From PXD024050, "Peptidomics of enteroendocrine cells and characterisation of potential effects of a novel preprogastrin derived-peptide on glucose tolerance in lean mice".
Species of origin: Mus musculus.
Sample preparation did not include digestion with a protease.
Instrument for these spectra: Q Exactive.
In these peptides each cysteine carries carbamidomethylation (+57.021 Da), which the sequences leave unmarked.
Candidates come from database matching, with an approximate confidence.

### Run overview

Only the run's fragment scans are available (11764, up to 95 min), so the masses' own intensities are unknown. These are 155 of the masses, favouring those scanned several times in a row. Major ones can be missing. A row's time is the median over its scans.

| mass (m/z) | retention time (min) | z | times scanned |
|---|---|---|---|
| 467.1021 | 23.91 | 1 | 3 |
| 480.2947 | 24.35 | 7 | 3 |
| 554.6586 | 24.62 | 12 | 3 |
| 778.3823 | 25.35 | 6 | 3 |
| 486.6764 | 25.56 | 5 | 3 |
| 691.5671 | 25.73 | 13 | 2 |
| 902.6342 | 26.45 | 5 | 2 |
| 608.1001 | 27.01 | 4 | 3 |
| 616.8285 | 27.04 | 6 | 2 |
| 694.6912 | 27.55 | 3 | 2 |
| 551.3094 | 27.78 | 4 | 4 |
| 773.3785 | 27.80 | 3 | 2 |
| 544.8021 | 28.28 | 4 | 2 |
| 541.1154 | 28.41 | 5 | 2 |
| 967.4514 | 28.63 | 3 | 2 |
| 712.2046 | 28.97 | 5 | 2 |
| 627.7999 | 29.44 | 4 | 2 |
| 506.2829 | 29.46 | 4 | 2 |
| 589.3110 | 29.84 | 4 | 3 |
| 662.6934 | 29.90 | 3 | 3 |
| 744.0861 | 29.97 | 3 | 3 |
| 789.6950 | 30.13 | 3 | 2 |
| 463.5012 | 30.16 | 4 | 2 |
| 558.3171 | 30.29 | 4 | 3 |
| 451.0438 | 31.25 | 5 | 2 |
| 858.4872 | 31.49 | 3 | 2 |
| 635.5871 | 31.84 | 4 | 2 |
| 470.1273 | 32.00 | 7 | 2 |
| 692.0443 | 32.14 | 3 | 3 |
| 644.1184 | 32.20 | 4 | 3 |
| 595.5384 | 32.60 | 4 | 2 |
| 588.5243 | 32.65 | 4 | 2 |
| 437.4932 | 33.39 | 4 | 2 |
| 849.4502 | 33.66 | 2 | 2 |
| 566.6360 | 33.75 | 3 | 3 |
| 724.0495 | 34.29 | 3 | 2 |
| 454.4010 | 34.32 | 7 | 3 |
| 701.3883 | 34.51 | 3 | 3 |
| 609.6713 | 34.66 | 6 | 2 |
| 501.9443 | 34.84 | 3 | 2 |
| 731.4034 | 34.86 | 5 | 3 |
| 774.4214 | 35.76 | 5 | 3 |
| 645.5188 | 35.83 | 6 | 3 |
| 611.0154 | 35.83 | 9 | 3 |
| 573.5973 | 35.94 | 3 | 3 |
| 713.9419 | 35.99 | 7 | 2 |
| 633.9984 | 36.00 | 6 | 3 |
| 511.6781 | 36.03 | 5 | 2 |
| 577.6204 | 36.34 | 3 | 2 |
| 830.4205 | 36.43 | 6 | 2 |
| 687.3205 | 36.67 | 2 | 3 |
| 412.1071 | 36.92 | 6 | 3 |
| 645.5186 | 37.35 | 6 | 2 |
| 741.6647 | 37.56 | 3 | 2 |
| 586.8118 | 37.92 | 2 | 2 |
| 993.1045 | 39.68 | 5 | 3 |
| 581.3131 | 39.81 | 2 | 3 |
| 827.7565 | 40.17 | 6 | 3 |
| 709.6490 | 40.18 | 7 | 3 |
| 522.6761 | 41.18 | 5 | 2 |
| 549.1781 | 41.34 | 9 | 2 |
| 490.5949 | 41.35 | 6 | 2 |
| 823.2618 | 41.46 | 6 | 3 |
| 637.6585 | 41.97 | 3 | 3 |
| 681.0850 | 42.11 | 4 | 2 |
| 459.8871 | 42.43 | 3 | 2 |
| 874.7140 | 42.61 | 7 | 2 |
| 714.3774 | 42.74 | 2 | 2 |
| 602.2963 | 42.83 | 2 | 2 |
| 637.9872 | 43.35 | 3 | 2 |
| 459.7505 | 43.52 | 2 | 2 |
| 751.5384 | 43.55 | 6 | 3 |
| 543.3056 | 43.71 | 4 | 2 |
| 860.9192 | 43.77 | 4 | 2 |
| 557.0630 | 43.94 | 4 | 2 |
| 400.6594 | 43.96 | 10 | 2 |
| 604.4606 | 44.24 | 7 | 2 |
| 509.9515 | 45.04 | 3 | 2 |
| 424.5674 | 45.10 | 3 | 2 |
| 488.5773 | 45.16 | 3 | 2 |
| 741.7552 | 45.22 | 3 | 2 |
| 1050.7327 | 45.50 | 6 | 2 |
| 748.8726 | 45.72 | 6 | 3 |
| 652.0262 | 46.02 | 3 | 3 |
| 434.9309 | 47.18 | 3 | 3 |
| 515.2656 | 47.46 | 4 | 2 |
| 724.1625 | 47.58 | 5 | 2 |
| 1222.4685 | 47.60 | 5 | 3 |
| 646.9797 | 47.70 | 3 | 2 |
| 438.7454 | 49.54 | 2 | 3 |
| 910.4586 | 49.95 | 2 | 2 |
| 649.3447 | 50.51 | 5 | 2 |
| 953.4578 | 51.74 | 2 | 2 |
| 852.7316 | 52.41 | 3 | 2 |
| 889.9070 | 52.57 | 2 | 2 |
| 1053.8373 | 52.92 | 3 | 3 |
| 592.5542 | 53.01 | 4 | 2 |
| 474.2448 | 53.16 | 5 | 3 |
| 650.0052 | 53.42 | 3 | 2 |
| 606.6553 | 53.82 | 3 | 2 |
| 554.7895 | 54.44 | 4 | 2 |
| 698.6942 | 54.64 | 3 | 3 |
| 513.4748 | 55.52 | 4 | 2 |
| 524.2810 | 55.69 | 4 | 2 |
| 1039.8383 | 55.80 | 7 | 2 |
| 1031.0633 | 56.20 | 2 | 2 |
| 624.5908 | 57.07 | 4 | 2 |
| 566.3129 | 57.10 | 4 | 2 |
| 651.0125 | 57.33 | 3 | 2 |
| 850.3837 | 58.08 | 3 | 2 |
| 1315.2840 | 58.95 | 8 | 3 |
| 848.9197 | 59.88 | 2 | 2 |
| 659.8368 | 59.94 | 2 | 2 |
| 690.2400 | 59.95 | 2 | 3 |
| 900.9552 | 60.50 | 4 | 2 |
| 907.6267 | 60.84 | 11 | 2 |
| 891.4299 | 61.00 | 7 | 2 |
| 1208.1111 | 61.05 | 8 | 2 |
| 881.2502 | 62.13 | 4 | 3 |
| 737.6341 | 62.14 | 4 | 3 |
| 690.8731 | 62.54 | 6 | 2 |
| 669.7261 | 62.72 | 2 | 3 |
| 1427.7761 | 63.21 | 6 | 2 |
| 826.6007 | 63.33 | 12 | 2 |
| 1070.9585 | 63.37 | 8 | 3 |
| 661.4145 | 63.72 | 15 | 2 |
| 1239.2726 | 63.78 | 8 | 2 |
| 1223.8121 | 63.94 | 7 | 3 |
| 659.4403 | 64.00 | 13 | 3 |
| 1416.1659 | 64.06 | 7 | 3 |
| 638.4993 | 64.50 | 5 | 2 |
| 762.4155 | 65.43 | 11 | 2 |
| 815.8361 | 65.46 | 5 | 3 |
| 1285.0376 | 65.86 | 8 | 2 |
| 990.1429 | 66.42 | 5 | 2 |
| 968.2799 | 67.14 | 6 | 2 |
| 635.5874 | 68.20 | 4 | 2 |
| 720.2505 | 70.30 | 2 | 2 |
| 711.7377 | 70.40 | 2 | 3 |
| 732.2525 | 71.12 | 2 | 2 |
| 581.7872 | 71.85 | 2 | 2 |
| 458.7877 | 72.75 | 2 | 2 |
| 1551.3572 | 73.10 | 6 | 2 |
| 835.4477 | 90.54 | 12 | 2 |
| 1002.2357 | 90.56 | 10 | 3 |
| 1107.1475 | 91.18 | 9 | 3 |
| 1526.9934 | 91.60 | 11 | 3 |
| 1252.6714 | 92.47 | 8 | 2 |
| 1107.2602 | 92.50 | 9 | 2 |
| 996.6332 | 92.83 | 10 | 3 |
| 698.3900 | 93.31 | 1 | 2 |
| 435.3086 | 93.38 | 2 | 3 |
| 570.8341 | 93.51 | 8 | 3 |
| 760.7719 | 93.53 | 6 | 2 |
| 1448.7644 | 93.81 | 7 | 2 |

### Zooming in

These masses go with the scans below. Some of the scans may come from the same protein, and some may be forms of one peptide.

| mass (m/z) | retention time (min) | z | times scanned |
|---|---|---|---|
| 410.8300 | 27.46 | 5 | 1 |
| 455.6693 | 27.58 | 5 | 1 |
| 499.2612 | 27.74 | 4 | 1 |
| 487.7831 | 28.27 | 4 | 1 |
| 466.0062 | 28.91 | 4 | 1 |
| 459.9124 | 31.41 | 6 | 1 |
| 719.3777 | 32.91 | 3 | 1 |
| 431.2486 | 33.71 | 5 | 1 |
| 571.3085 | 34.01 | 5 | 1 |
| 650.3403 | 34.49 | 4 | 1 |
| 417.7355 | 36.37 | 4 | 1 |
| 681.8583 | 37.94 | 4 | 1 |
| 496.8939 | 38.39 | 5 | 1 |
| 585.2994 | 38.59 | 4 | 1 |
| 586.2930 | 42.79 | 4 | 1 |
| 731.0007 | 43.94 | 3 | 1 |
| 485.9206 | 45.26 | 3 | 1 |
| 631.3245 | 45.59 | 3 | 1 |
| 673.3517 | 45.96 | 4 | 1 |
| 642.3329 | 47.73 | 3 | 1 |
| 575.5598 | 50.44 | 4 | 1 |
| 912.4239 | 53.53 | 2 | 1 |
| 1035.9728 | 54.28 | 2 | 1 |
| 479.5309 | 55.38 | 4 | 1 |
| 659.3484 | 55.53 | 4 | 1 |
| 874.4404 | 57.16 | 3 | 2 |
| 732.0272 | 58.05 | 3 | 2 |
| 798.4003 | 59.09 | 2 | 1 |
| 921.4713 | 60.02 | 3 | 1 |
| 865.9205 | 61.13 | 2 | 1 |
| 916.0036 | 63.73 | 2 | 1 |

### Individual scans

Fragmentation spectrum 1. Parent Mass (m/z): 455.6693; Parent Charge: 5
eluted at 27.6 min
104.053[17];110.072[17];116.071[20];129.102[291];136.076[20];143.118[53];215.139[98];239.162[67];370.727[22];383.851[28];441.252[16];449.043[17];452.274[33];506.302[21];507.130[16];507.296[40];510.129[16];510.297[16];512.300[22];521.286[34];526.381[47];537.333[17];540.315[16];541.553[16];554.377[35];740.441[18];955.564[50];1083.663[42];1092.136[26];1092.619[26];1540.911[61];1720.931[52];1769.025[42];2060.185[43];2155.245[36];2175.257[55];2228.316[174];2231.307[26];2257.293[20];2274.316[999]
Fragment assignments:
136.076: Imm-Y
143.118: a2
215.139: y2
370.727: b7(2+)
506.302: y4
512.300: y13(3+)
526.381: a5
554.377: b5
740.441: b7
955.564: b9
1083.663: b10
1540.911: b14
1720.931: y15
1769.025: b16
2060.185: b18
2274.316: precursor
Best candidate: AVRKVADSKKLESKLDYKPV (confidence 90%)
From: 26S proteasome regulatory subunit 10B (Psmc6, P62334)

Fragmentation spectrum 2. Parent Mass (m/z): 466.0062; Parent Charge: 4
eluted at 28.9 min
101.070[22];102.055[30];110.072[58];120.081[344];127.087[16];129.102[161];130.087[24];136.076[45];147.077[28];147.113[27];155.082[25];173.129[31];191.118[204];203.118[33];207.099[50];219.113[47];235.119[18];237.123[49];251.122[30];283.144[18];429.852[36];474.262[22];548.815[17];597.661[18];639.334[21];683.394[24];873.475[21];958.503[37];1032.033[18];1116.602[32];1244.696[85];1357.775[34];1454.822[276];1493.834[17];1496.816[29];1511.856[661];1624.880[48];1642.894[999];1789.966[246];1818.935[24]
Fragment assignments:
102.055: Imm-E
120.081: Imm-F
127.087: int. GP-28
147.077: y2
155.082: int. GP
191.118: a2
219.113: b2
873.475: y8
1116.602: y10
1244.696: y11
1357.775: y12
1454.822: y13
1493.834: y14-18
1511.856: y14
1624.880: y15-18
1642.894: y15
1789.966: y16
Best candidate: AFMGPLKKDRIAKEEGA (confidence 99%)
From: Large ribosomal subunit protein uL3 (Rpl3, P27659)

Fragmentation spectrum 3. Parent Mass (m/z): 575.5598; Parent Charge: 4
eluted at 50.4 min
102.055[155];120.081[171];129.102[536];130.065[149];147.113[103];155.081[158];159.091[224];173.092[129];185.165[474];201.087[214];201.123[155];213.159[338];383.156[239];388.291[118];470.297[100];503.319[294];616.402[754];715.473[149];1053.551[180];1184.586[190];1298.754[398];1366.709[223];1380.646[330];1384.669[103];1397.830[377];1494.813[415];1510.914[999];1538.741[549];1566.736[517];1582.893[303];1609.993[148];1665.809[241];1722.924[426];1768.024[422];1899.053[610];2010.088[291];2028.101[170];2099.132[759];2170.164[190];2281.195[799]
Fragment assignments:
102.055: a1
120.081: Imm-F
159.091: Imm-W
173.092: a2
201.087: b2
383.156: b4-18
1899.053: y15
2010.088: y16-18
2028.101: y16
2099.132: y17
2170.164: y18
Best candidate: EAAEVALSSRRHNFWRRIT (confidence 50%); EAAELLNREGRREEAALLMK (confidence 10%)
The fragments do not clearly separate these candidates.

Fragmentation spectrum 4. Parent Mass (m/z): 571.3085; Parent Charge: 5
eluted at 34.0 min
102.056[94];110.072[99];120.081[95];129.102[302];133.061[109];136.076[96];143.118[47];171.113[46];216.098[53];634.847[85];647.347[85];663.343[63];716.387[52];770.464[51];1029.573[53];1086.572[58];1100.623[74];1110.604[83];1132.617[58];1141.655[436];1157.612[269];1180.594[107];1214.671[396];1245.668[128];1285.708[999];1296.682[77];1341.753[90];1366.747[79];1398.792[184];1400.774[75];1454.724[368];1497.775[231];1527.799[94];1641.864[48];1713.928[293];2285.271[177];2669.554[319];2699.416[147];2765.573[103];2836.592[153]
Fragment assignments:
102.056: Imm-E
129.102: b2(2+)
216.098: int. TN
634.847: y11-17(2+)
663.343: b11(2+)
770.464: b6
1029.573: y8
1100.623: y9
1110.604: b9
1214.671: y10
1285.708: y11
1398.792: y12
1454.724: b12
1641.864: y14
Best candidate: KKVWLDPNETNEIANANSRQQIRK (confidence 90%)
From: Large ribosomal subunit protein eL19 (Rpl19, P84099)

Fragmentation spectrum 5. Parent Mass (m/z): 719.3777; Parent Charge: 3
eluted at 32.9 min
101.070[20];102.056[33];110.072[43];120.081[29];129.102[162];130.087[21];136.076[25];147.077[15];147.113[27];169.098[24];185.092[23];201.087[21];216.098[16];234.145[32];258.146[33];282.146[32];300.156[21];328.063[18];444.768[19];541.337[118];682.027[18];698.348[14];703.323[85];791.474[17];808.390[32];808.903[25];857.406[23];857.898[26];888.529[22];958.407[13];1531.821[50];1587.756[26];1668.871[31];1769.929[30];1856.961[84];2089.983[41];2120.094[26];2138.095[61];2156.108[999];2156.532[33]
Fragment assignments:
101.070: Imm-Q
102.056: Imm-E
110.072: Imm-H
129.102: y1-18
130.087: y1-17
147.113: y1
201.087: b2
234.145: y2
282.146: b3-18
300.156: b3
444.768: y8(2+)
541.337: y5
791.474: y7
808.390: b15(2+)
888.529: y8
1531.821: y14
1668.871: y15
1769.929: y16
1856.961: y17
2156.108: precursor
Best candidate: (+42.01)-ASVSTHGNQEKSPHLPPLSK (confidence 99%)
From: OCIA domain-containing protein 2 (Ociad2, Q9D8W7)

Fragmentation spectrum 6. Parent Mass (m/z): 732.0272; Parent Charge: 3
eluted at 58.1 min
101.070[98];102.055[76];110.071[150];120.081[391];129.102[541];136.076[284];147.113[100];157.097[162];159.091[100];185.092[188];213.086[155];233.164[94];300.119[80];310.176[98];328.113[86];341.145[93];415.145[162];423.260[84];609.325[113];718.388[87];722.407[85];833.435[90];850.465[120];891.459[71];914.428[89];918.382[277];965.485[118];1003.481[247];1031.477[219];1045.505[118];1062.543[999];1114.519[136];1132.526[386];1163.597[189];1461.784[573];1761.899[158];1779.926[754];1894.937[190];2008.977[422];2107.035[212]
Fragment assignments:
101.070: Imm-Q
129.102: y1-18
136.076: Imm-Y
147.113: y1
157.097: a2
185.092: b2
213.086: int. PD
300.119: b3
310.176: y2
328.113: int. PDD
341.145: int. PDQ
415.145: b4
423.260: y3
609.325: y5
718.388: int. PSRYIT
722.407: y6
833.435: y7-17
850.465: y7
965.485: y8
1003.481: a9
1031.477: b9
1062.543: y9
1114.519: b10-18
1132.526: b10
1163.597: y10
1761.899: y15-18
1779.926: y15
1894.937: y16
2107.035: y18
Best candidate: SPDDPSRYITPDQLADLYK (confidence 99%)
From: Alpha-enolase (Eno1, P17182)

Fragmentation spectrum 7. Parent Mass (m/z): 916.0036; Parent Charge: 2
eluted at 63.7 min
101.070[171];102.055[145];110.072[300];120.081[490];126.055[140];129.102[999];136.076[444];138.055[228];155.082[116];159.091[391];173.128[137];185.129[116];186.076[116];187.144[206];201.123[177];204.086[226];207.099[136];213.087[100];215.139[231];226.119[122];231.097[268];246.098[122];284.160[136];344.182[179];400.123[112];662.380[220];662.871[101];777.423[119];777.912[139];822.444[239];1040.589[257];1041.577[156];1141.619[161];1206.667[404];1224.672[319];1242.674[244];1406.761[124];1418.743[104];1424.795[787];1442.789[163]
Fragment assignments:
101.070: Imm-Q
102.055: Imm-E
159.091: Imm-W
187.144: a2
215.139: b2
344.182: int. TEI
662.380: b12-18(2+)
662.871: b12-17(2+)
777.423: b14-18(2+)
777.912: b14-17(2+)
1040.589: b9
1141.619: b10
1224.672: b11-18
1242.674: b11
1424.795: b13-18
1442.789: b13
Best candidate: TLWNGQKLVTTVTEIAG (confidence 90%)
From: Adenylyl cyclase-associated protein 1 (Cap1, P40124)

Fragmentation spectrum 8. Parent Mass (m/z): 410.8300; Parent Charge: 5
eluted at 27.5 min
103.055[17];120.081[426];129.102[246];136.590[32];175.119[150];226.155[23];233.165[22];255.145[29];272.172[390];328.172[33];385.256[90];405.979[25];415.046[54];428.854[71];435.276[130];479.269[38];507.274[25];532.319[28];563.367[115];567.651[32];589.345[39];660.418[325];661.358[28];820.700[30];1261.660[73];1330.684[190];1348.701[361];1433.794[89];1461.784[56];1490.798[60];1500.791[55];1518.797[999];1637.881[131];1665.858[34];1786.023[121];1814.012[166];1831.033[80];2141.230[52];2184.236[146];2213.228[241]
Fragment assignments:
120.081: Imm-F
136.590: y2(2+)
175.119: y1
255.145: y2-17
272.172: y2
385.256: y3
532.319: y4
589.345: y5
1261.660: b11
1330.684: b12-18
1348.701: b12
1433.794: a13
1461.784: b13
1500.791: b14-18
1518.797: b14
1637.881: a15
1665.858: b15
Best candidate: SHRKFSAPRHGSLGFLPR (confidence 90%)
From: Large ribosomal subunit protein uL3 (Rpl3, P27659)

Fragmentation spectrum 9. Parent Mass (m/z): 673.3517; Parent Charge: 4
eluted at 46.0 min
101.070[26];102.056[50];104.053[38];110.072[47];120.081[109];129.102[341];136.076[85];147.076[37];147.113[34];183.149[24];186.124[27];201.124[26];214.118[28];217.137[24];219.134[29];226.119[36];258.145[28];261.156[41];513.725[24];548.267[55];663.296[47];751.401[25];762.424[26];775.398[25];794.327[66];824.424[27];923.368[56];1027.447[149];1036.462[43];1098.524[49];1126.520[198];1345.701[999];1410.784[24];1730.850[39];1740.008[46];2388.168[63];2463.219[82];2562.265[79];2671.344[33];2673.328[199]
Fragment assignments:
101.070: Imm-Q
102.056: Imm-E
104.053: Imm-M
129.102: y1-18
147.113: y1
261.156: y2
548.267: y5
663.296: y6
794.327: y7
923.368: y8
1036.462: y9
1410.784: b12
2463.219: y21
2562.265: y22
Best candidate: KVNVVEQEKIDKLMIEMDGTENK (confidence 90%)
From: Alpha-enolase (Eno1, P17182)

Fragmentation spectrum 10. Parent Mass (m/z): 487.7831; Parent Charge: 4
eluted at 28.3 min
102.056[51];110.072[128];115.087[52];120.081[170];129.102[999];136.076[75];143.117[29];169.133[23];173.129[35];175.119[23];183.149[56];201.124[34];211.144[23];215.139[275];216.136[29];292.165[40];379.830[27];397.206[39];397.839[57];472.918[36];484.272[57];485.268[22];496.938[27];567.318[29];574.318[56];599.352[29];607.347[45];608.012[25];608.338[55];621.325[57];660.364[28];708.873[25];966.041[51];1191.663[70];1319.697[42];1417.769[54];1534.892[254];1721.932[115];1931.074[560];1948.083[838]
Fragment assignments:
102.056: Imm-E
136.076: Imm-Y
211.144: b2-17
215.139: y2
397.206: b4-17
574.318: y15(3+)
599.352: b11-17(2+)
607.347: y16(3+)
621.325: y5
1191.663: y10
1534.892: y13
Best candidate: KVADSKKLESKLDYKPV (confidence 90%)
From: 26S proteasome regulatory subunit 10B (Psmc6, P62334)

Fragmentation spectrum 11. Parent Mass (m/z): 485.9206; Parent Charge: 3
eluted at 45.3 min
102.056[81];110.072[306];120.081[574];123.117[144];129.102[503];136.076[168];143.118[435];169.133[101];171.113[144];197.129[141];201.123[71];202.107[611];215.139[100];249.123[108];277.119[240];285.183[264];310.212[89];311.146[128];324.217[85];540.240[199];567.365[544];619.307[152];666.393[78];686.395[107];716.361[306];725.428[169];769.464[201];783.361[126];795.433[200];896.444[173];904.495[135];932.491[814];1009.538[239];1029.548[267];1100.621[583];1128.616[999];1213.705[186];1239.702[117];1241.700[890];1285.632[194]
Fragment assignments:
102.056: Imm-E
110.072: Imm-H
120.081: Imm-F
143.118: a2
171.113: b2
540.240: y5
783.361: y7
896.444: y8
1009.538: y9
1285.632: y11
Best candidate: AVFEILDKPGETH (confidence 90%)
From: Sulfide:quinone oxidoreductase, mitochondrial (Sqor, Q9R112)

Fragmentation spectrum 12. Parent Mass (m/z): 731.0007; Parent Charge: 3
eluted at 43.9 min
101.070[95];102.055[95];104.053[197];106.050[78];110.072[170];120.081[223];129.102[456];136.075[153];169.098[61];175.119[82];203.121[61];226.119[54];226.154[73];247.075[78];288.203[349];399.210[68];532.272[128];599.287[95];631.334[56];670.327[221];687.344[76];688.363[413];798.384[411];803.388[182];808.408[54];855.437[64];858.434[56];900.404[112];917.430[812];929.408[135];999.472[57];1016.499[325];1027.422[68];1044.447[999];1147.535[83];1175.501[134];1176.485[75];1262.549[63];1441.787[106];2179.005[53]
Fragment assignments:
101.070: Imm-Q
102.055: Imm-E
104.053: Imm-M
175.119: y1
247.075: int. MD
288.203: y2
399.210: b3
532.272: y4
599.287: b5
631.334: y5
670.327: b6
688.363: y6
798.384: b7
803.388: y7
900.404: y8-17
917.430: y8
999.472: y9-17
1016.499: y9
1027.422: b9-17
1044.447: b9
1147.535: y10
1175.501: b10
1262.549: y11
Best candidate: NQREAAQMDMVNDGVEDLR (confidence 99%)
From: Glutathione S-transferase P 1 (Gstp1, P19157)

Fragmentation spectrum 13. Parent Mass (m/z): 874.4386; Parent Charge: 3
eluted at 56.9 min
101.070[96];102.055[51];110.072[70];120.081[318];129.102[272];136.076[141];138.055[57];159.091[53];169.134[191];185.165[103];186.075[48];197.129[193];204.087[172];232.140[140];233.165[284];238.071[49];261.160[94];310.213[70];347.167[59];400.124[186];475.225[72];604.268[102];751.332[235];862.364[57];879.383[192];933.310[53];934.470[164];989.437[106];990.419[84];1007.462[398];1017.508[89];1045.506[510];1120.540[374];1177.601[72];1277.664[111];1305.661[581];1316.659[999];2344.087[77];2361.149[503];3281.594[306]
Fragment assignments:
101.070: Imm-Q
102.055: Imm-E
120.081: Imm-F
136.076: Imm-Y
169.134: int. PV-28
197.129: int. PV
232.140: y2
233.165: a2
261.160: b2
310.213: int. PVI
347.167: y3
475.225: y4
604.268: y5
751.332: y6
862.364: y7-17
879.383: y7
989.437: y8-18
990.419: y8-17
1007.462: y8
1120.540: y9
1177.601: b10
1277.664: a11
1305.661: b11
1316.659: y11
2361.149: y20
Best candidate: FLPYRDTNLGQPVIQQFEQDGR (confidence 99%)
From: Tissue factor (F3, P20352)

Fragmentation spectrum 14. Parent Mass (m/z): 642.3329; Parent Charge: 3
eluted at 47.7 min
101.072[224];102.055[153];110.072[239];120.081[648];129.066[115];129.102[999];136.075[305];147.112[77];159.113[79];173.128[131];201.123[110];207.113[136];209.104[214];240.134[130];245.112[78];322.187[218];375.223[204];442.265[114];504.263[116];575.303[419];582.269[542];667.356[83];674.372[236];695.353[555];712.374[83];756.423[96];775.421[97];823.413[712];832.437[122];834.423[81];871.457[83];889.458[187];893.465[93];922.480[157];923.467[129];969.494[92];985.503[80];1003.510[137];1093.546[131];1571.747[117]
Fragment assignments:
101.072: Imm-Q
102.055: Imm-E
110.072: Imm-H
173.128: int. TV-28
201.123: int. TV
209.104: b2
322.187: b3
375.223: y3
442.265: int. AEKL
504.263: y4
575.303: y5
582.269: b5
667.356: a6
674.372: y6
695.353: b6
775.421: y7
823.413: b7
832.437: y8
871.457: y9-18
889.458: y9
922.480: b8
1003.510: y10
1093.546: b10
Best candidate: AHLMEIQVNGGTVAEKLD (confidence 99%)
From: Large ribosomal subunit protein uL3 (Rpl3, P27659)

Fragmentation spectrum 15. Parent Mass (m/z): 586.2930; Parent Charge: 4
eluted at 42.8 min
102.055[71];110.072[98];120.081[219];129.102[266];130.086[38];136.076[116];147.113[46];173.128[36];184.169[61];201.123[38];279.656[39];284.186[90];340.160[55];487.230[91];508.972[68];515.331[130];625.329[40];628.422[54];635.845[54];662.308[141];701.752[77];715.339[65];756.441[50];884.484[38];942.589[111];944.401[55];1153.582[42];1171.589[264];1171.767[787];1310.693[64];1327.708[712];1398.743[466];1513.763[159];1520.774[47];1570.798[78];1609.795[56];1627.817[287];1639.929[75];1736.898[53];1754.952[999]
Fragment assignments:
102.055: Imm-E
110.072: Imm-H
120.081: Imm-F
340.160: b3
487.230: b4
515.331: y4
628.422: y5
635.845: y10(2+)
715.339: b6
944.401: b9
1310.693: y11-17
1327.708: y11
1398.743: y12
1513.763: y13
1570.798: y14
1609.795: y15-18
1627.817: y15
Best candidate: TTHFVEGGDAGNREDQINRLI (confidence 99%)
From: Large ribosomal subunit protein uL30 (Rpl7, P14148)

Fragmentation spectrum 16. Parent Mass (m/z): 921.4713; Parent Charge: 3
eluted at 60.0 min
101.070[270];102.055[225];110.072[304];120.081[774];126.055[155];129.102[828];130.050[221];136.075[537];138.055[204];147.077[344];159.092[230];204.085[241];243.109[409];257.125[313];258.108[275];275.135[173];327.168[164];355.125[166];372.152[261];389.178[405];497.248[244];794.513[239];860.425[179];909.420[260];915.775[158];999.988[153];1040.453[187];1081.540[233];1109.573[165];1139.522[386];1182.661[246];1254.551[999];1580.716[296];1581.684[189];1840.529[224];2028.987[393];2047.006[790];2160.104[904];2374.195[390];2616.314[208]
Fragment assignments:
101.070: Imm-Q
102.055: Imm-E
130.050: y1-17
147.077: y1
159.092: Imm-W
243.109: int. NQ
257.125: y2-18
258.108: y2-17
275.135: y2
327.168: int. PTQ
372.152: y3-17
389.178: y3
497.248: b4
909.420: b7
1040.453: b8
1139.522: b9
1182.661: y10
1254.551: b10
1580.716: b13
2028.987: b17-18
2047.006: b17
2160.104: b18
2374.195: b20
2616.314: b22
Best candidate: RNPEPWEMVDPTQPQKLITINQQ (confidence 99%)
From: Normal mucosa of esophagus-specific gene 1 protein (Nmes1, Q810Q5)

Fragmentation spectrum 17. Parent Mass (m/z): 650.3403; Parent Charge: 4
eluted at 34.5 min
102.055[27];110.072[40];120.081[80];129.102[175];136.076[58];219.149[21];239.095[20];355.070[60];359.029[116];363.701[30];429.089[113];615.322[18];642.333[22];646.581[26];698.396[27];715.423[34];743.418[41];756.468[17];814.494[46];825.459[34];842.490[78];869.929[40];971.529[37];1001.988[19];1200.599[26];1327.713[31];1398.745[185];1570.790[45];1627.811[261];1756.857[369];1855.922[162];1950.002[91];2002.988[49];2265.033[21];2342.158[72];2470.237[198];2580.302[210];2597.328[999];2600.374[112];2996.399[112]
Compared with scan 15, the neutral mass is about 256.19 Da heavier. Recurring here: scan 15's y11, y12, y14 and y15. Shifted by that mass: that scan's b4 to 743.418 (b6 here), b6 to 971.529 (b8 here), b9 to 1200.599 (b11 here).
Fragment assignments:
102.055: Imm-E
110.072: Imm-H
120.081: Imm-F
129.102: b2(2+)
363.701: b6-17(2+)
715.423: a6
743.418: b6
756.468: y6
814.494: a7
825.459: b7-17
842.490: b7
869.929: y16-18(2+)
971.529: b8
1200.599: b11
1327.713: y11
1398.745: y12
1570.790: y14
1627.811: y15
1756.857: y16
1855.922: y17
2002.988: y18
2342.158: y21
2470.237: y22
Best candidate: KKTTHFVEGGDAGNREDQINRLI (confidence 90%)
From: Large ribosomal subunit protein uL30 (Rpl7, P14148)

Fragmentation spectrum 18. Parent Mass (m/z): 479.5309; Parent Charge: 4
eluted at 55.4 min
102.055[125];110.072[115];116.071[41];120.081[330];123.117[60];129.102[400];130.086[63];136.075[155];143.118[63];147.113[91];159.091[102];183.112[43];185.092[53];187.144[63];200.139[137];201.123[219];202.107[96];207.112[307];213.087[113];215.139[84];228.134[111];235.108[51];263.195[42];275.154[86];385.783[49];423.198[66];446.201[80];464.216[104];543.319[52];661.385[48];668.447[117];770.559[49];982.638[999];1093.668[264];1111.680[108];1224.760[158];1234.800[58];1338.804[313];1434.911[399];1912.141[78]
Fragment assignments:
102.055: Imm-E
120.081: Imm-F
129.102: y1-18
130.086: y1-17
147.113: y1
185.092: int. PD-28
187.144: y3(2+)
200.139: int. IN-28
207.112: a2
213.087: int. PD
215.139: int. TI
228.134: int. IN
235.108: b2
385.783: y6(2+)
446.201: b4-18
464.216: b4
661.385: y11-17(2+)
770.559: y6
982.638: y8
1093.668: y9-18
1111.680: y9
1224.760: y10
1338.804: y11
Best candidate: SFQTINIEPDIKRLLK (confidence 99%)
From: Glutathione peroxidase 2 (Gpx2, Q9JHC0)

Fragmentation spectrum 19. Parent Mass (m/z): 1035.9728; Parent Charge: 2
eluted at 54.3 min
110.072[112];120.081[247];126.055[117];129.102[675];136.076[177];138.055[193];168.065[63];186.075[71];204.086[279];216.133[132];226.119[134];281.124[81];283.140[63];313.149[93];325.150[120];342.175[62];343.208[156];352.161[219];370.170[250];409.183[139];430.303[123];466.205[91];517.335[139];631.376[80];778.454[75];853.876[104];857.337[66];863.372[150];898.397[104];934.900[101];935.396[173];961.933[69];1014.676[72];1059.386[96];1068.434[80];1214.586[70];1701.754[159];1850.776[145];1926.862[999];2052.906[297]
Fragment assignments:
120.081: Imm-F
216.133: int. SK
226.119: int. PGA
281.124: b4-18
283.140: int. GPGA
342.175: a5
352.161: b5-18
370.170: b5
409.183: b6-18
430.303: y4
466.205: b7-18
517.335: y5
631.376: y6
778.454: y7
857.337: b12
934.900: b21(2+)
935.396: b21(2+) 13C
1059.386: b14
1214.586: y11
1701.754: y18
1850.776: b21-18
1926.862: y21
Best candidate: SGPGAGGGGSGDSDSFFNSKVAL (confidence 90%)
From: Ephrin-B1 (Efnb1, P52795)

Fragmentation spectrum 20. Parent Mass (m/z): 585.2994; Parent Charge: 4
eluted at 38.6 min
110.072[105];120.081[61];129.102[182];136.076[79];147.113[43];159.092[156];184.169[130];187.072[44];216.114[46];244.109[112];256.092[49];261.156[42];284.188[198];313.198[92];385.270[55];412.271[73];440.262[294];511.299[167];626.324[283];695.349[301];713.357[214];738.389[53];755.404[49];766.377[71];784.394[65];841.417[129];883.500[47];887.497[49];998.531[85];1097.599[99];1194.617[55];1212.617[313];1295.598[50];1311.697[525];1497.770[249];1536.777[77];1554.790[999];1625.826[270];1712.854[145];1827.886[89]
Fragment assignments:
110.072: Imm-H
129.102: y1-18
147.113: y1
159.092: Imm-W
187.072: int. AD
216.114: int. GW-28
244.109: int. GW
313.198: a3
440.262: b4
511.299: b5
626.324: b6
695.349: b7-18
713.357: b7
755.404: y6
766.377: b8-18
784.394: b8
841.417: b9
883.500: y7
998.531: y8
1097.599: y9
1194.617: y10-18
1212.617: y10
1311.697: y11
1497.770: y12
1536.777: y13-18
1554.790: y13
1625.826: y14
1827.886: y16
Best candidate: RSPVADSAGWVDVDKETLQHK (confidence 99%)
From: Sulfide:quinone oxidoreductase, mitochondrial (Sqor, Q9R112)

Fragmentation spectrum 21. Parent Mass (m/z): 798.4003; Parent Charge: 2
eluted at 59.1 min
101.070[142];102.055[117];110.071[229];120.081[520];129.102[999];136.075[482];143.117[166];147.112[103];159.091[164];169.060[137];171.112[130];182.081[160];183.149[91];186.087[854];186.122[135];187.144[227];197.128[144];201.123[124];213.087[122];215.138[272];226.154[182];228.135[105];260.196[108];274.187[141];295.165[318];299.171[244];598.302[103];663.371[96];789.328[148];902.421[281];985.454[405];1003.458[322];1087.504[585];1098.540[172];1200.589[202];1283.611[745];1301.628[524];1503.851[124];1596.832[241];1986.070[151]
Fragment assignments:
101.070: Imm-Q
102.055: Imm-E
120.081: Imm-F
136.075: Imm-Y
169.060: b2-17
182.081: y1
186.087: b2
187.144: int. LT-28
197.128: int. LT-18
215.138: int. LT
226.154: int. PK
295.165: y2
299.171: b3
1087.504: b10
1200.589: b11
1301.628: b12
Best candidate: GQLPKFEDGDLTLY (confidence 90%)
From: Glutathione S-transferase P 1 (Gstp1, P19157) (or a close relative)

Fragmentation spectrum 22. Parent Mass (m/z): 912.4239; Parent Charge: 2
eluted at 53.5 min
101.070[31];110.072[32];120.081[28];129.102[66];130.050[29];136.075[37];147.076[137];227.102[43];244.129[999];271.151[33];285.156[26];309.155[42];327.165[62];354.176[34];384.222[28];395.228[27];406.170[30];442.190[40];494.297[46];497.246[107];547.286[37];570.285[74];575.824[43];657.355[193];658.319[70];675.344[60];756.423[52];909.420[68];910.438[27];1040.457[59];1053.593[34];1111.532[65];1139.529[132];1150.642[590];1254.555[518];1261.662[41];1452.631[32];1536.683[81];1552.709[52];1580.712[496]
Against scan 16, the neutral mass is about 938.56 Da lighter. Shared peaks include scan 16's b4, b7, b8, b9, b10, b13 and y1.
Fragment assignments:
101.070: Imm-Q
130.050: y1-17
147.076: y1
227.102: y2-17
244.129: y2
271.151: b2
309.155: int. PTQ-18
327.165: int. PTQ
354.176: y3-18
442.190: int. DPTQ
497.246: b4
570.285: y5
909.420: b7
1040.457: b8
1111.532: a9
1139.529: b9
1254.555: b10
1552.709: a13
1580.712: b13
Best candidate: RNPEPWEMVDPTQPQ (confidence 99%)
From: Normal mucosa of esophagus-specific gene 1 protein (Nmes1, Q810Q5)

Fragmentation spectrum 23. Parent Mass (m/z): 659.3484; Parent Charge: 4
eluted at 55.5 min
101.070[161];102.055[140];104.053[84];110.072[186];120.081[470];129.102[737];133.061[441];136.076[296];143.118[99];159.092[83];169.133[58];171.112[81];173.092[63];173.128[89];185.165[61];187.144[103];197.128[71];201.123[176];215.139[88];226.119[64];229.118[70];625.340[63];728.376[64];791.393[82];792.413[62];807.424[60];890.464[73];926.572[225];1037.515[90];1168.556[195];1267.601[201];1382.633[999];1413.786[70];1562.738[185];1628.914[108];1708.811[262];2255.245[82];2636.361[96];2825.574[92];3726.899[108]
Fragment assignments:
101.070: Imm-Q
102.055: Imm-E
104.053: Imm-M
133.061: y1
159.092: Imm-W
187.144: int. IT-28
197.128: int. IT-18
215.139: int. IT
226.119: int. QP
229.118: y2-17
625.340: b5
890.464: b7-18
926.572: y8
1037.515: b8
1168.556: b9
1562.738: b13-18
1708.811: b14
Best candidate: KRNPEPWEMVDPTQPQKLITIN (confidence 90%)
From: Normal mucosa of esophagus-specific gene 1 protein (Nmes1, Q810Q5)

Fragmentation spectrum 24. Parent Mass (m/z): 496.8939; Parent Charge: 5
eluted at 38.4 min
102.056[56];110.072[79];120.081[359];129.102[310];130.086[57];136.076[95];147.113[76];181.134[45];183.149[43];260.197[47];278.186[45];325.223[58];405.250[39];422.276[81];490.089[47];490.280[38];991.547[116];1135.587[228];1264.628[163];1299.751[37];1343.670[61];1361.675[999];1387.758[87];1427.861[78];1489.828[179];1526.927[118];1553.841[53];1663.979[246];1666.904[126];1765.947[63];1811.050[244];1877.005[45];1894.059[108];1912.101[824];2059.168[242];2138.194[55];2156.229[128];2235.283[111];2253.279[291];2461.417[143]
Fragment assignments:
102.056: Imm-E
110.072: Imm-H
120.081: Imm-F
129.102: y1-18
130.086: y1-17
147.113: y1
260.197: y2
325.223: b3
405.250: b4-17
422.276: b4
1299.751: y11
1427.861: y12
1526.927: y13
1663.979: y14
1811.050: y15
1894.059: b16
1912.101: y16
2059.168: y17
2138.194: y18-18
2156.229: y18
2235.283: y19-18
2253.279: y19
Best candidate: KVPPFTFHVKKIREGEVEVLK (confidence 99%)
From: Caveolae-associated protein 1 (Cavin1, O54724)

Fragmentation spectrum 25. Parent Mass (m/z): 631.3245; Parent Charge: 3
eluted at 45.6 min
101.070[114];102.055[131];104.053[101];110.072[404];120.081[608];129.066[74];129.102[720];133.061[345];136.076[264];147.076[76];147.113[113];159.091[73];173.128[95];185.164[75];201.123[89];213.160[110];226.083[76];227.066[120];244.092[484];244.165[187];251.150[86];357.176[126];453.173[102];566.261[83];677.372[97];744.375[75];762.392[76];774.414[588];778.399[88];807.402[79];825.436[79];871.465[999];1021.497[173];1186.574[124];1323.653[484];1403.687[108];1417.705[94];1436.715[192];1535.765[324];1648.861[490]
Fragment assignments:
101.070: Imm-Q
102.055: Imm-E
110.072: Imm-H
120.081: Imm-F
129.102: y1-18
147.113: y1
185.164: int. LV-28
213.160: int. LV
226.083: b2-18
227.066: b2-17
244.092: b2
244.165: y2
251.150: int. IH
357.176: b3
453.173: int. HGEE
774.414: y7
871.465: y8
1021.497: b9
1186.574: y11
1436.715: y13
1648.861: y15
Best candidate: DQLVIHGEEPPFTNAPK (confidence 99%)
From: Tissue factor (F3, P20352)

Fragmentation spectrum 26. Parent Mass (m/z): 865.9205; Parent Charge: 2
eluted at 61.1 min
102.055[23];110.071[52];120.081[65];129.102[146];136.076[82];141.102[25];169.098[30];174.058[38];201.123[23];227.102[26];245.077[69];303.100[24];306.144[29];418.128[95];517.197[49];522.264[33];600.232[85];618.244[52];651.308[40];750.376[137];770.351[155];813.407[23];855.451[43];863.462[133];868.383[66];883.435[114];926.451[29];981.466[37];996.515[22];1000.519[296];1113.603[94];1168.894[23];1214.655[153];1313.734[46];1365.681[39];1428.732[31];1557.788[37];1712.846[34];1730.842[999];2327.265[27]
Fragment assignments:
102.055: Imm-E
110.071: Imm-H
136.076: Imm-Y
174.058: b1
201.123: int. VT
245.077: int. ED
303.100: b2
418.128: b3
517.197: b4
522.264: y4
600.232: b5-18
618.244: b5
651.308: y5
750.376: y6
813.407: b13(2+)
863.462: y7
868.383: b7
981.466: b8
1000.519: y8
1113.603: y9
1214.655: y10
1365.681: b11
1428.732: y12
1557.788: y13
1730.842: precursor
Best candidate: (+42.01)-MEDVTLHIVERPYS (confidence 90%)
From: Caveolae-associated protein 1 (Cavin1, O54724)

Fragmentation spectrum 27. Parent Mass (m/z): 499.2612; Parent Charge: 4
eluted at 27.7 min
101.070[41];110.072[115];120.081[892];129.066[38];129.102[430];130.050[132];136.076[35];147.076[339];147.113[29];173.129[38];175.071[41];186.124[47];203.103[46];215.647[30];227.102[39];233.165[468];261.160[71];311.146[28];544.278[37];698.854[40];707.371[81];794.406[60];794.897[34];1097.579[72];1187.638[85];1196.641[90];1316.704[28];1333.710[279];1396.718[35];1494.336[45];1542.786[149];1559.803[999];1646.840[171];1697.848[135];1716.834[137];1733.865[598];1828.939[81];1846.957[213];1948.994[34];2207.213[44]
Fragment assignments:
101.070: Imm-Q
110.072: Imm-H
120.081: Imm-F
129.066: y1-18
130.050: y1-17
147.076: y1
175.071: int. SS
186.124: int. GK
227.102: int. PE
233.165: a2
261.160: b2
1097.579: y10
1196.641: y11
1333.710: y12
1542.786: y14-17
1559.803: y14
1646.840: y15
1716.834: y16-17
1733.865: y16
1828.939: y17-18
1846.957: y17
Best candidate: FLSSPEHVNRPINGNGKQ (confidence 90%)
From: Glutathione S-transferase P 1 (Gstp1, P19157) (or a close relative)

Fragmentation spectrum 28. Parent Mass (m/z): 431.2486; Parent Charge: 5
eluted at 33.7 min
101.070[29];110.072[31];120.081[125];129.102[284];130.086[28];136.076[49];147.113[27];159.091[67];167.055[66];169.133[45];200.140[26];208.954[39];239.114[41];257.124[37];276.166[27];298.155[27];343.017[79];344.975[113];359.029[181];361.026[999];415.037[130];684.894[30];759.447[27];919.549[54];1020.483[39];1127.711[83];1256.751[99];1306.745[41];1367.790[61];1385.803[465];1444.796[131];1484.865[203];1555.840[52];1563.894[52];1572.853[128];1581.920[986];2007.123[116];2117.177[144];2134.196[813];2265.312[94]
Fragment assignments:
101.070: a1
159.091: Imm-W
239.114: b2-18
257.124: b2
276.166: y2
684.894: y11-17(2+)
1127.711: y9
1256.751: y10
1367.790: y11-18
1385.803: y11
1484.865: y12
1563.894: y13-18
1581.920: y13
2007.123: y16-17
Best candidate: QQWKPVEELQKVRRATR (confidence 90%)
From: Normal mucosa of esophagus-specific gene 1 protein (Nmes1, Q810Q5)

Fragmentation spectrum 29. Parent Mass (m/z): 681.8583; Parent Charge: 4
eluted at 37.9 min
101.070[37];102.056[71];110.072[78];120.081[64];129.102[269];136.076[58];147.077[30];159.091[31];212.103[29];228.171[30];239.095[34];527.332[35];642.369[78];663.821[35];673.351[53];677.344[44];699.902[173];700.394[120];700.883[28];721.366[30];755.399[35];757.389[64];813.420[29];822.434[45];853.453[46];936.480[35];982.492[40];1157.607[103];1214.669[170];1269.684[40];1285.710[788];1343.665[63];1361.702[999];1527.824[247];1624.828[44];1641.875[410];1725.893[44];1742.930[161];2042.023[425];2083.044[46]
Against scan 4, the neutral mass is about 128.10 Da lighter. Shared peaks include scan 4's y10, y11 and y14. Moved by the same mass: that scan's b6 to 642.369 (b5 here), b9 to 982.492 (b8 here).
Fragment assignments:
101.070: Imm-Q
102.056: Imm-E
129.102: y1-18
159.091: Imm-W
212.103: int. PN
228.171: b2
527.332: b4
642.369: b5
663.821: b11(2+)
677.344: precursor-18(4+)
699.902: y12(2+)
853.453: b7
936.480: y16(2+)
982.492: b8
1214.669: y10
1285.710: y11
1527.824: y13
1624.828: b14
1641.875: y14
1725.893: y15-17
1742.930: y15
2083.044: y18
Best candidate: KVWLDPNETNEIANANSRQQIRK (confidence 99%)
From: Large ribosomal subunit protein eL19 (Rpl19, P84099)

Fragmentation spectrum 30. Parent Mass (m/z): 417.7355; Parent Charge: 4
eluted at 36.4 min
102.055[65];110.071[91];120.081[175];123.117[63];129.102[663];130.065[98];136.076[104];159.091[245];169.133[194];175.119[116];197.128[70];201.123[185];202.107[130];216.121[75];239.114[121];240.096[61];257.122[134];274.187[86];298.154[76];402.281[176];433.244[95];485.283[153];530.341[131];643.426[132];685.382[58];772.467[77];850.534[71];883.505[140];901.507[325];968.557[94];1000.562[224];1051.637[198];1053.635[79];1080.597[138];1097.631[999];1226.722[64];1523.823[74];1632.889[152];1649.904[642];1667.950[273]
Compared with scan 28, this peptide measures about 484.29 Da lighter. Recurring here: scan 28's b2. Shifted by that mass: that scan's y9 to 643.426 (y5 here), y10 to 772.467 (y6 here), y11 to 901.507 (y7 here), y13 to 1097.631 (y9 here).
Fragment assignments:
102.055: Imm-E
159.091: Imm-W
169.133: int. PV-28
175.119: y1
197.128: int. PV
239.114: b2-18
240.096: b2-17
257.122: b2
274.187: y2
402.281: y3
530.341: y4
643.426: y5
772.467: y6
883.505: y7-18
901.507: y7
1080.597: y9-17
1097.631: y9
Best candidate: QQWKPVEELQKVR (confidence 99%)
From: Normal mucosa of esophagus-specific gene 1 protein (Nmes1, Q810Q5)

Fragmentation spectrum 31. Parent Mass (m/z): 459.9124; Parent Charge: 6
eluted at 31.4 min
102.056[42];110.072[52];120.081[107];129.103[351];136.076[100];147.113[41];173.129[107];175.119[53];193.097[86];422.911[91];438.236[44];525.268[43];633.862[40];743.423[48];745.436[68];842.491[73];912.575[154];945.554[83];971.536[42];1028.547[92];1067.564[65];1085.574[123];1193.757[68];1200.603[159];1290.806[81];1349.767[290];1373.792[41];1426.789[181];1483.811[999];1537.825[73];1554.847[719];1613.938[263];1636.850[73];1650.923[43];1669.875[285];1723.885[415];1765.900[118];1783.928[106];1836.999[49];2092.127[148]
Compared with scan 17, this peptide measures about 156.10 Da heavier. Recurring here: that scan's b2(2+), b6, b7, b8 and b11. Moved by the same mass: that scan's y6 to 912.575 (y7 here), y11 to 1483.811 (y12 here), y12 to 1554.847 (y13 here), y15 to 1783.928 (y16 here).
Fragment assignments:
102.056: Imm-E
110.072: Imm-H
120.081: Imm-F
129.103: b2(2+)
175.119: y1
743.423: b6
842.491: b7
912.575: y7
971.536: b8
1028.547: b9
1067.564: b10-18
1085.574: b10
1200.603: b11
1426.789: y11
1483.811: y12
1537.825: y13-17
1554.847: y13
1669.875: y14
1765.900: y16-18
1783.928: y16
Best candidate: KKTTHFVEGGDAGNREDQINRLIR (confidence 90%)
From: Large ribosomal subunit protein uL30 (Rpl7, P14148)

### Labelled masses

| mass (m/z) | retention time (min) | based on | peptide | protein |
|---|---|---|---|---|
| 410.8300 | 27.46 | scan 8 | SHRKFSAPRHGSLGFLPR | Rpl3 |
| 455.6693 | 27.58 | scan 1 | AVRKVADSKKLESKLDYKPV | Psmc6 |
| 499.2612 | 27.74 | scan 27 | FLSSPEHVNRPINGNGKQ | Gstp1 (or a close relative) |
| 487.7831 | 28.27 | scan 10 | KVADSKKLESKLDYKPV | Psmc6 |
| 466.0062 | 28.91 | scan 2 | AFMGPLKKDRIAKEEGA | Rpl3 |
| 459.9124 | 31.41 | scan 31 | KKTTHFVEGGDAGNREDQINRLIR | Rpl7 |
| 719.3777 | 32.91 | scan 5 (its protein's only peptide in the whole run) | (+42.01)-ASVSTHGNQEKSPHLPPLSK | Ociad2 (rests on one peptide) |
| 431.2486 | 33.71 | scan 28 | QQWKPVEELQKVRRATR | Nmes1 |
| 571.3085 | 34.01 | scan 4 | KKVWLDPNETNEIANANSRQQIRK | Rpl19 |
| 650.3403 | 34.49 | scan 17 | KKTTHFVEGGDAGNREDQINRLI | Rpl7 |
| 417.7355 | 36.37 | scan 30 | QQWKPVEELQKVR | Nmes1 |
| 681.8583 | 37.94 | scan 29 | KVWLDPNETNEIANANSRQQIRK | Rpl19 |
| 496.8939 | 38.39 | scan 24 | KVPPFTFHVKKIREGEVEVLK | Cavin1 |
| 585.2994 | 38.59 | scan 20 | RSPVADSAGWVDVDKETLQHK | Sqor |
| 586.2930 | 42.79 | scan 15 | TTHFVEGGDAGNREDQINRLI | Rpl7 |
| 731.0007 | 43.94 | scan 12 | NQREAAQMDMVNDGVEDLR | Gstp1 |
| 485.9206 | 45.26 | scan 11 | AVFEILDKPGETH | Sqor |
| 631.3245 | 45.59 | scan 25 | DQLVIHGEEPPFTNAPK | F3 |
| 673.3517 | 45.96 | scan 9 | KVNVVEQEKIDKLMIEMDGTENK | Eno1 |
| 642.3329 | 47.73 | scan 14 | AHLMEIQVNGGTVAEKLD | Rpl3 |
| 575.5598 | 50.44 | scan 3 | EAAEVALSSRRHNFWRRIT (only a guess) | - |
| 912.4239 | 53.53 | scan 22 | RNPEPWEMVDPTQPQ | Nmes1 |
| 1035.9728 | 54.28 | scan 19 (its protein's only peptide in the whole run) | SGPGAGGGGSGDSDSFFNSKVAL | Efnb1 (rests on one peptide) |
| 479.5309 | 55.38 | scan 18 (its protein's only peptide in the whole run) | SFQTINIEPDIKRLLK | Gpx2 (rests on one peptide) |
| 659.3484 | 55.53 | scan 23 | KRNPEPWEMVDPTQPQKLITIN | Nmes1 |
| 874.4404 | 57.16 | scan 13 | FLPYRDTNLGQPVIQQFEQDGR | F3 |
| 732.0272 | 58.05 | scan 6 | SPDDPSRYITPDQLADLYK | Eno1 |
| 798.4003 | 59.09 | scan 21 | GQLPKFEDGDLTLY | Gstp1 (or a close relative) |
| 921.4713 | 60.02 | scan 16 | RNPEPWEMVDPTQPQKLITINQQ | Nmes1 |
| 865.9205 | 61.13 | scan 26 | (+42.01)-MEDVTLHIVERPYS | Cavin1 |
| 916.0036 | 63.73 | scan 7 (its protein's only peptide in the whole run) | TLWNGQKLVTTVTEIAG | Cap1 (rests on one peptide) |

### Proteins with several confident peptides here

- Scans 1 and 10: 2 peptides of 26S proteasome regulatory subunit 10B (Psmc6, P62334). These scans cover residues 370-389 of its 389 residues.
- Scans 2, 8 and 14: 3 peptides of Large ribosomal subunit protein uL3 (Rpl3, P27659). These scans cover residues 2-19, 178-195 and 387-403 of its 403 residues.
- Scans 4 and 29: 2 peptides of Large ribosomal subunit protein eL19 (Rpl19, P84099). These scans cover residues 20-43 of its 196 residues.
- Scans 6 and 9: 2 peptides of Alpha-enolase (Eno1, P17182). These scans cover residues 81-103 and 263-281 of its 434 residues.
- Scans 11 and 20: 2 peptides of Sulfide:quinone oxidoreductase, mitochondrial (Sqor, Q9R112). These scans cover residues 273-285 and 306-326 of its 450 residues.
- Scans 12, 21 and 27: 3 peptides of Glutathione S-transferase P 1 (Gstp1, P19157). These scans cover residues 51-64, 83-101 and 193-210 of its 210 residues. 2 of the peptides could also come from a close relative.
- Scans 13 and 25: 2 peptides of Tissue factor (F3, P20352). These scans cover residues 115-153 of its 294 residues.
- Scans 15, 17 and 31: 3 peptides of Large ribosomal subunit protein uL30 (Rpl7, P14148). These scans cover residues 244-267 of its 270 residues.
- Scans 16, 22, 23, 28 and 30: 5 peptides of Normal mucosa of esophagus-specific gene 1 protein (Nmes1, Q810Q5). These scans cover residues 45-83 of its 83 residues.
- Scans 24 and 26: 2 peptides of Caveolae-associated protein 1 (Cavin1, O54724). These scans cover residues 1-14 and 319-339 of its 392 residues.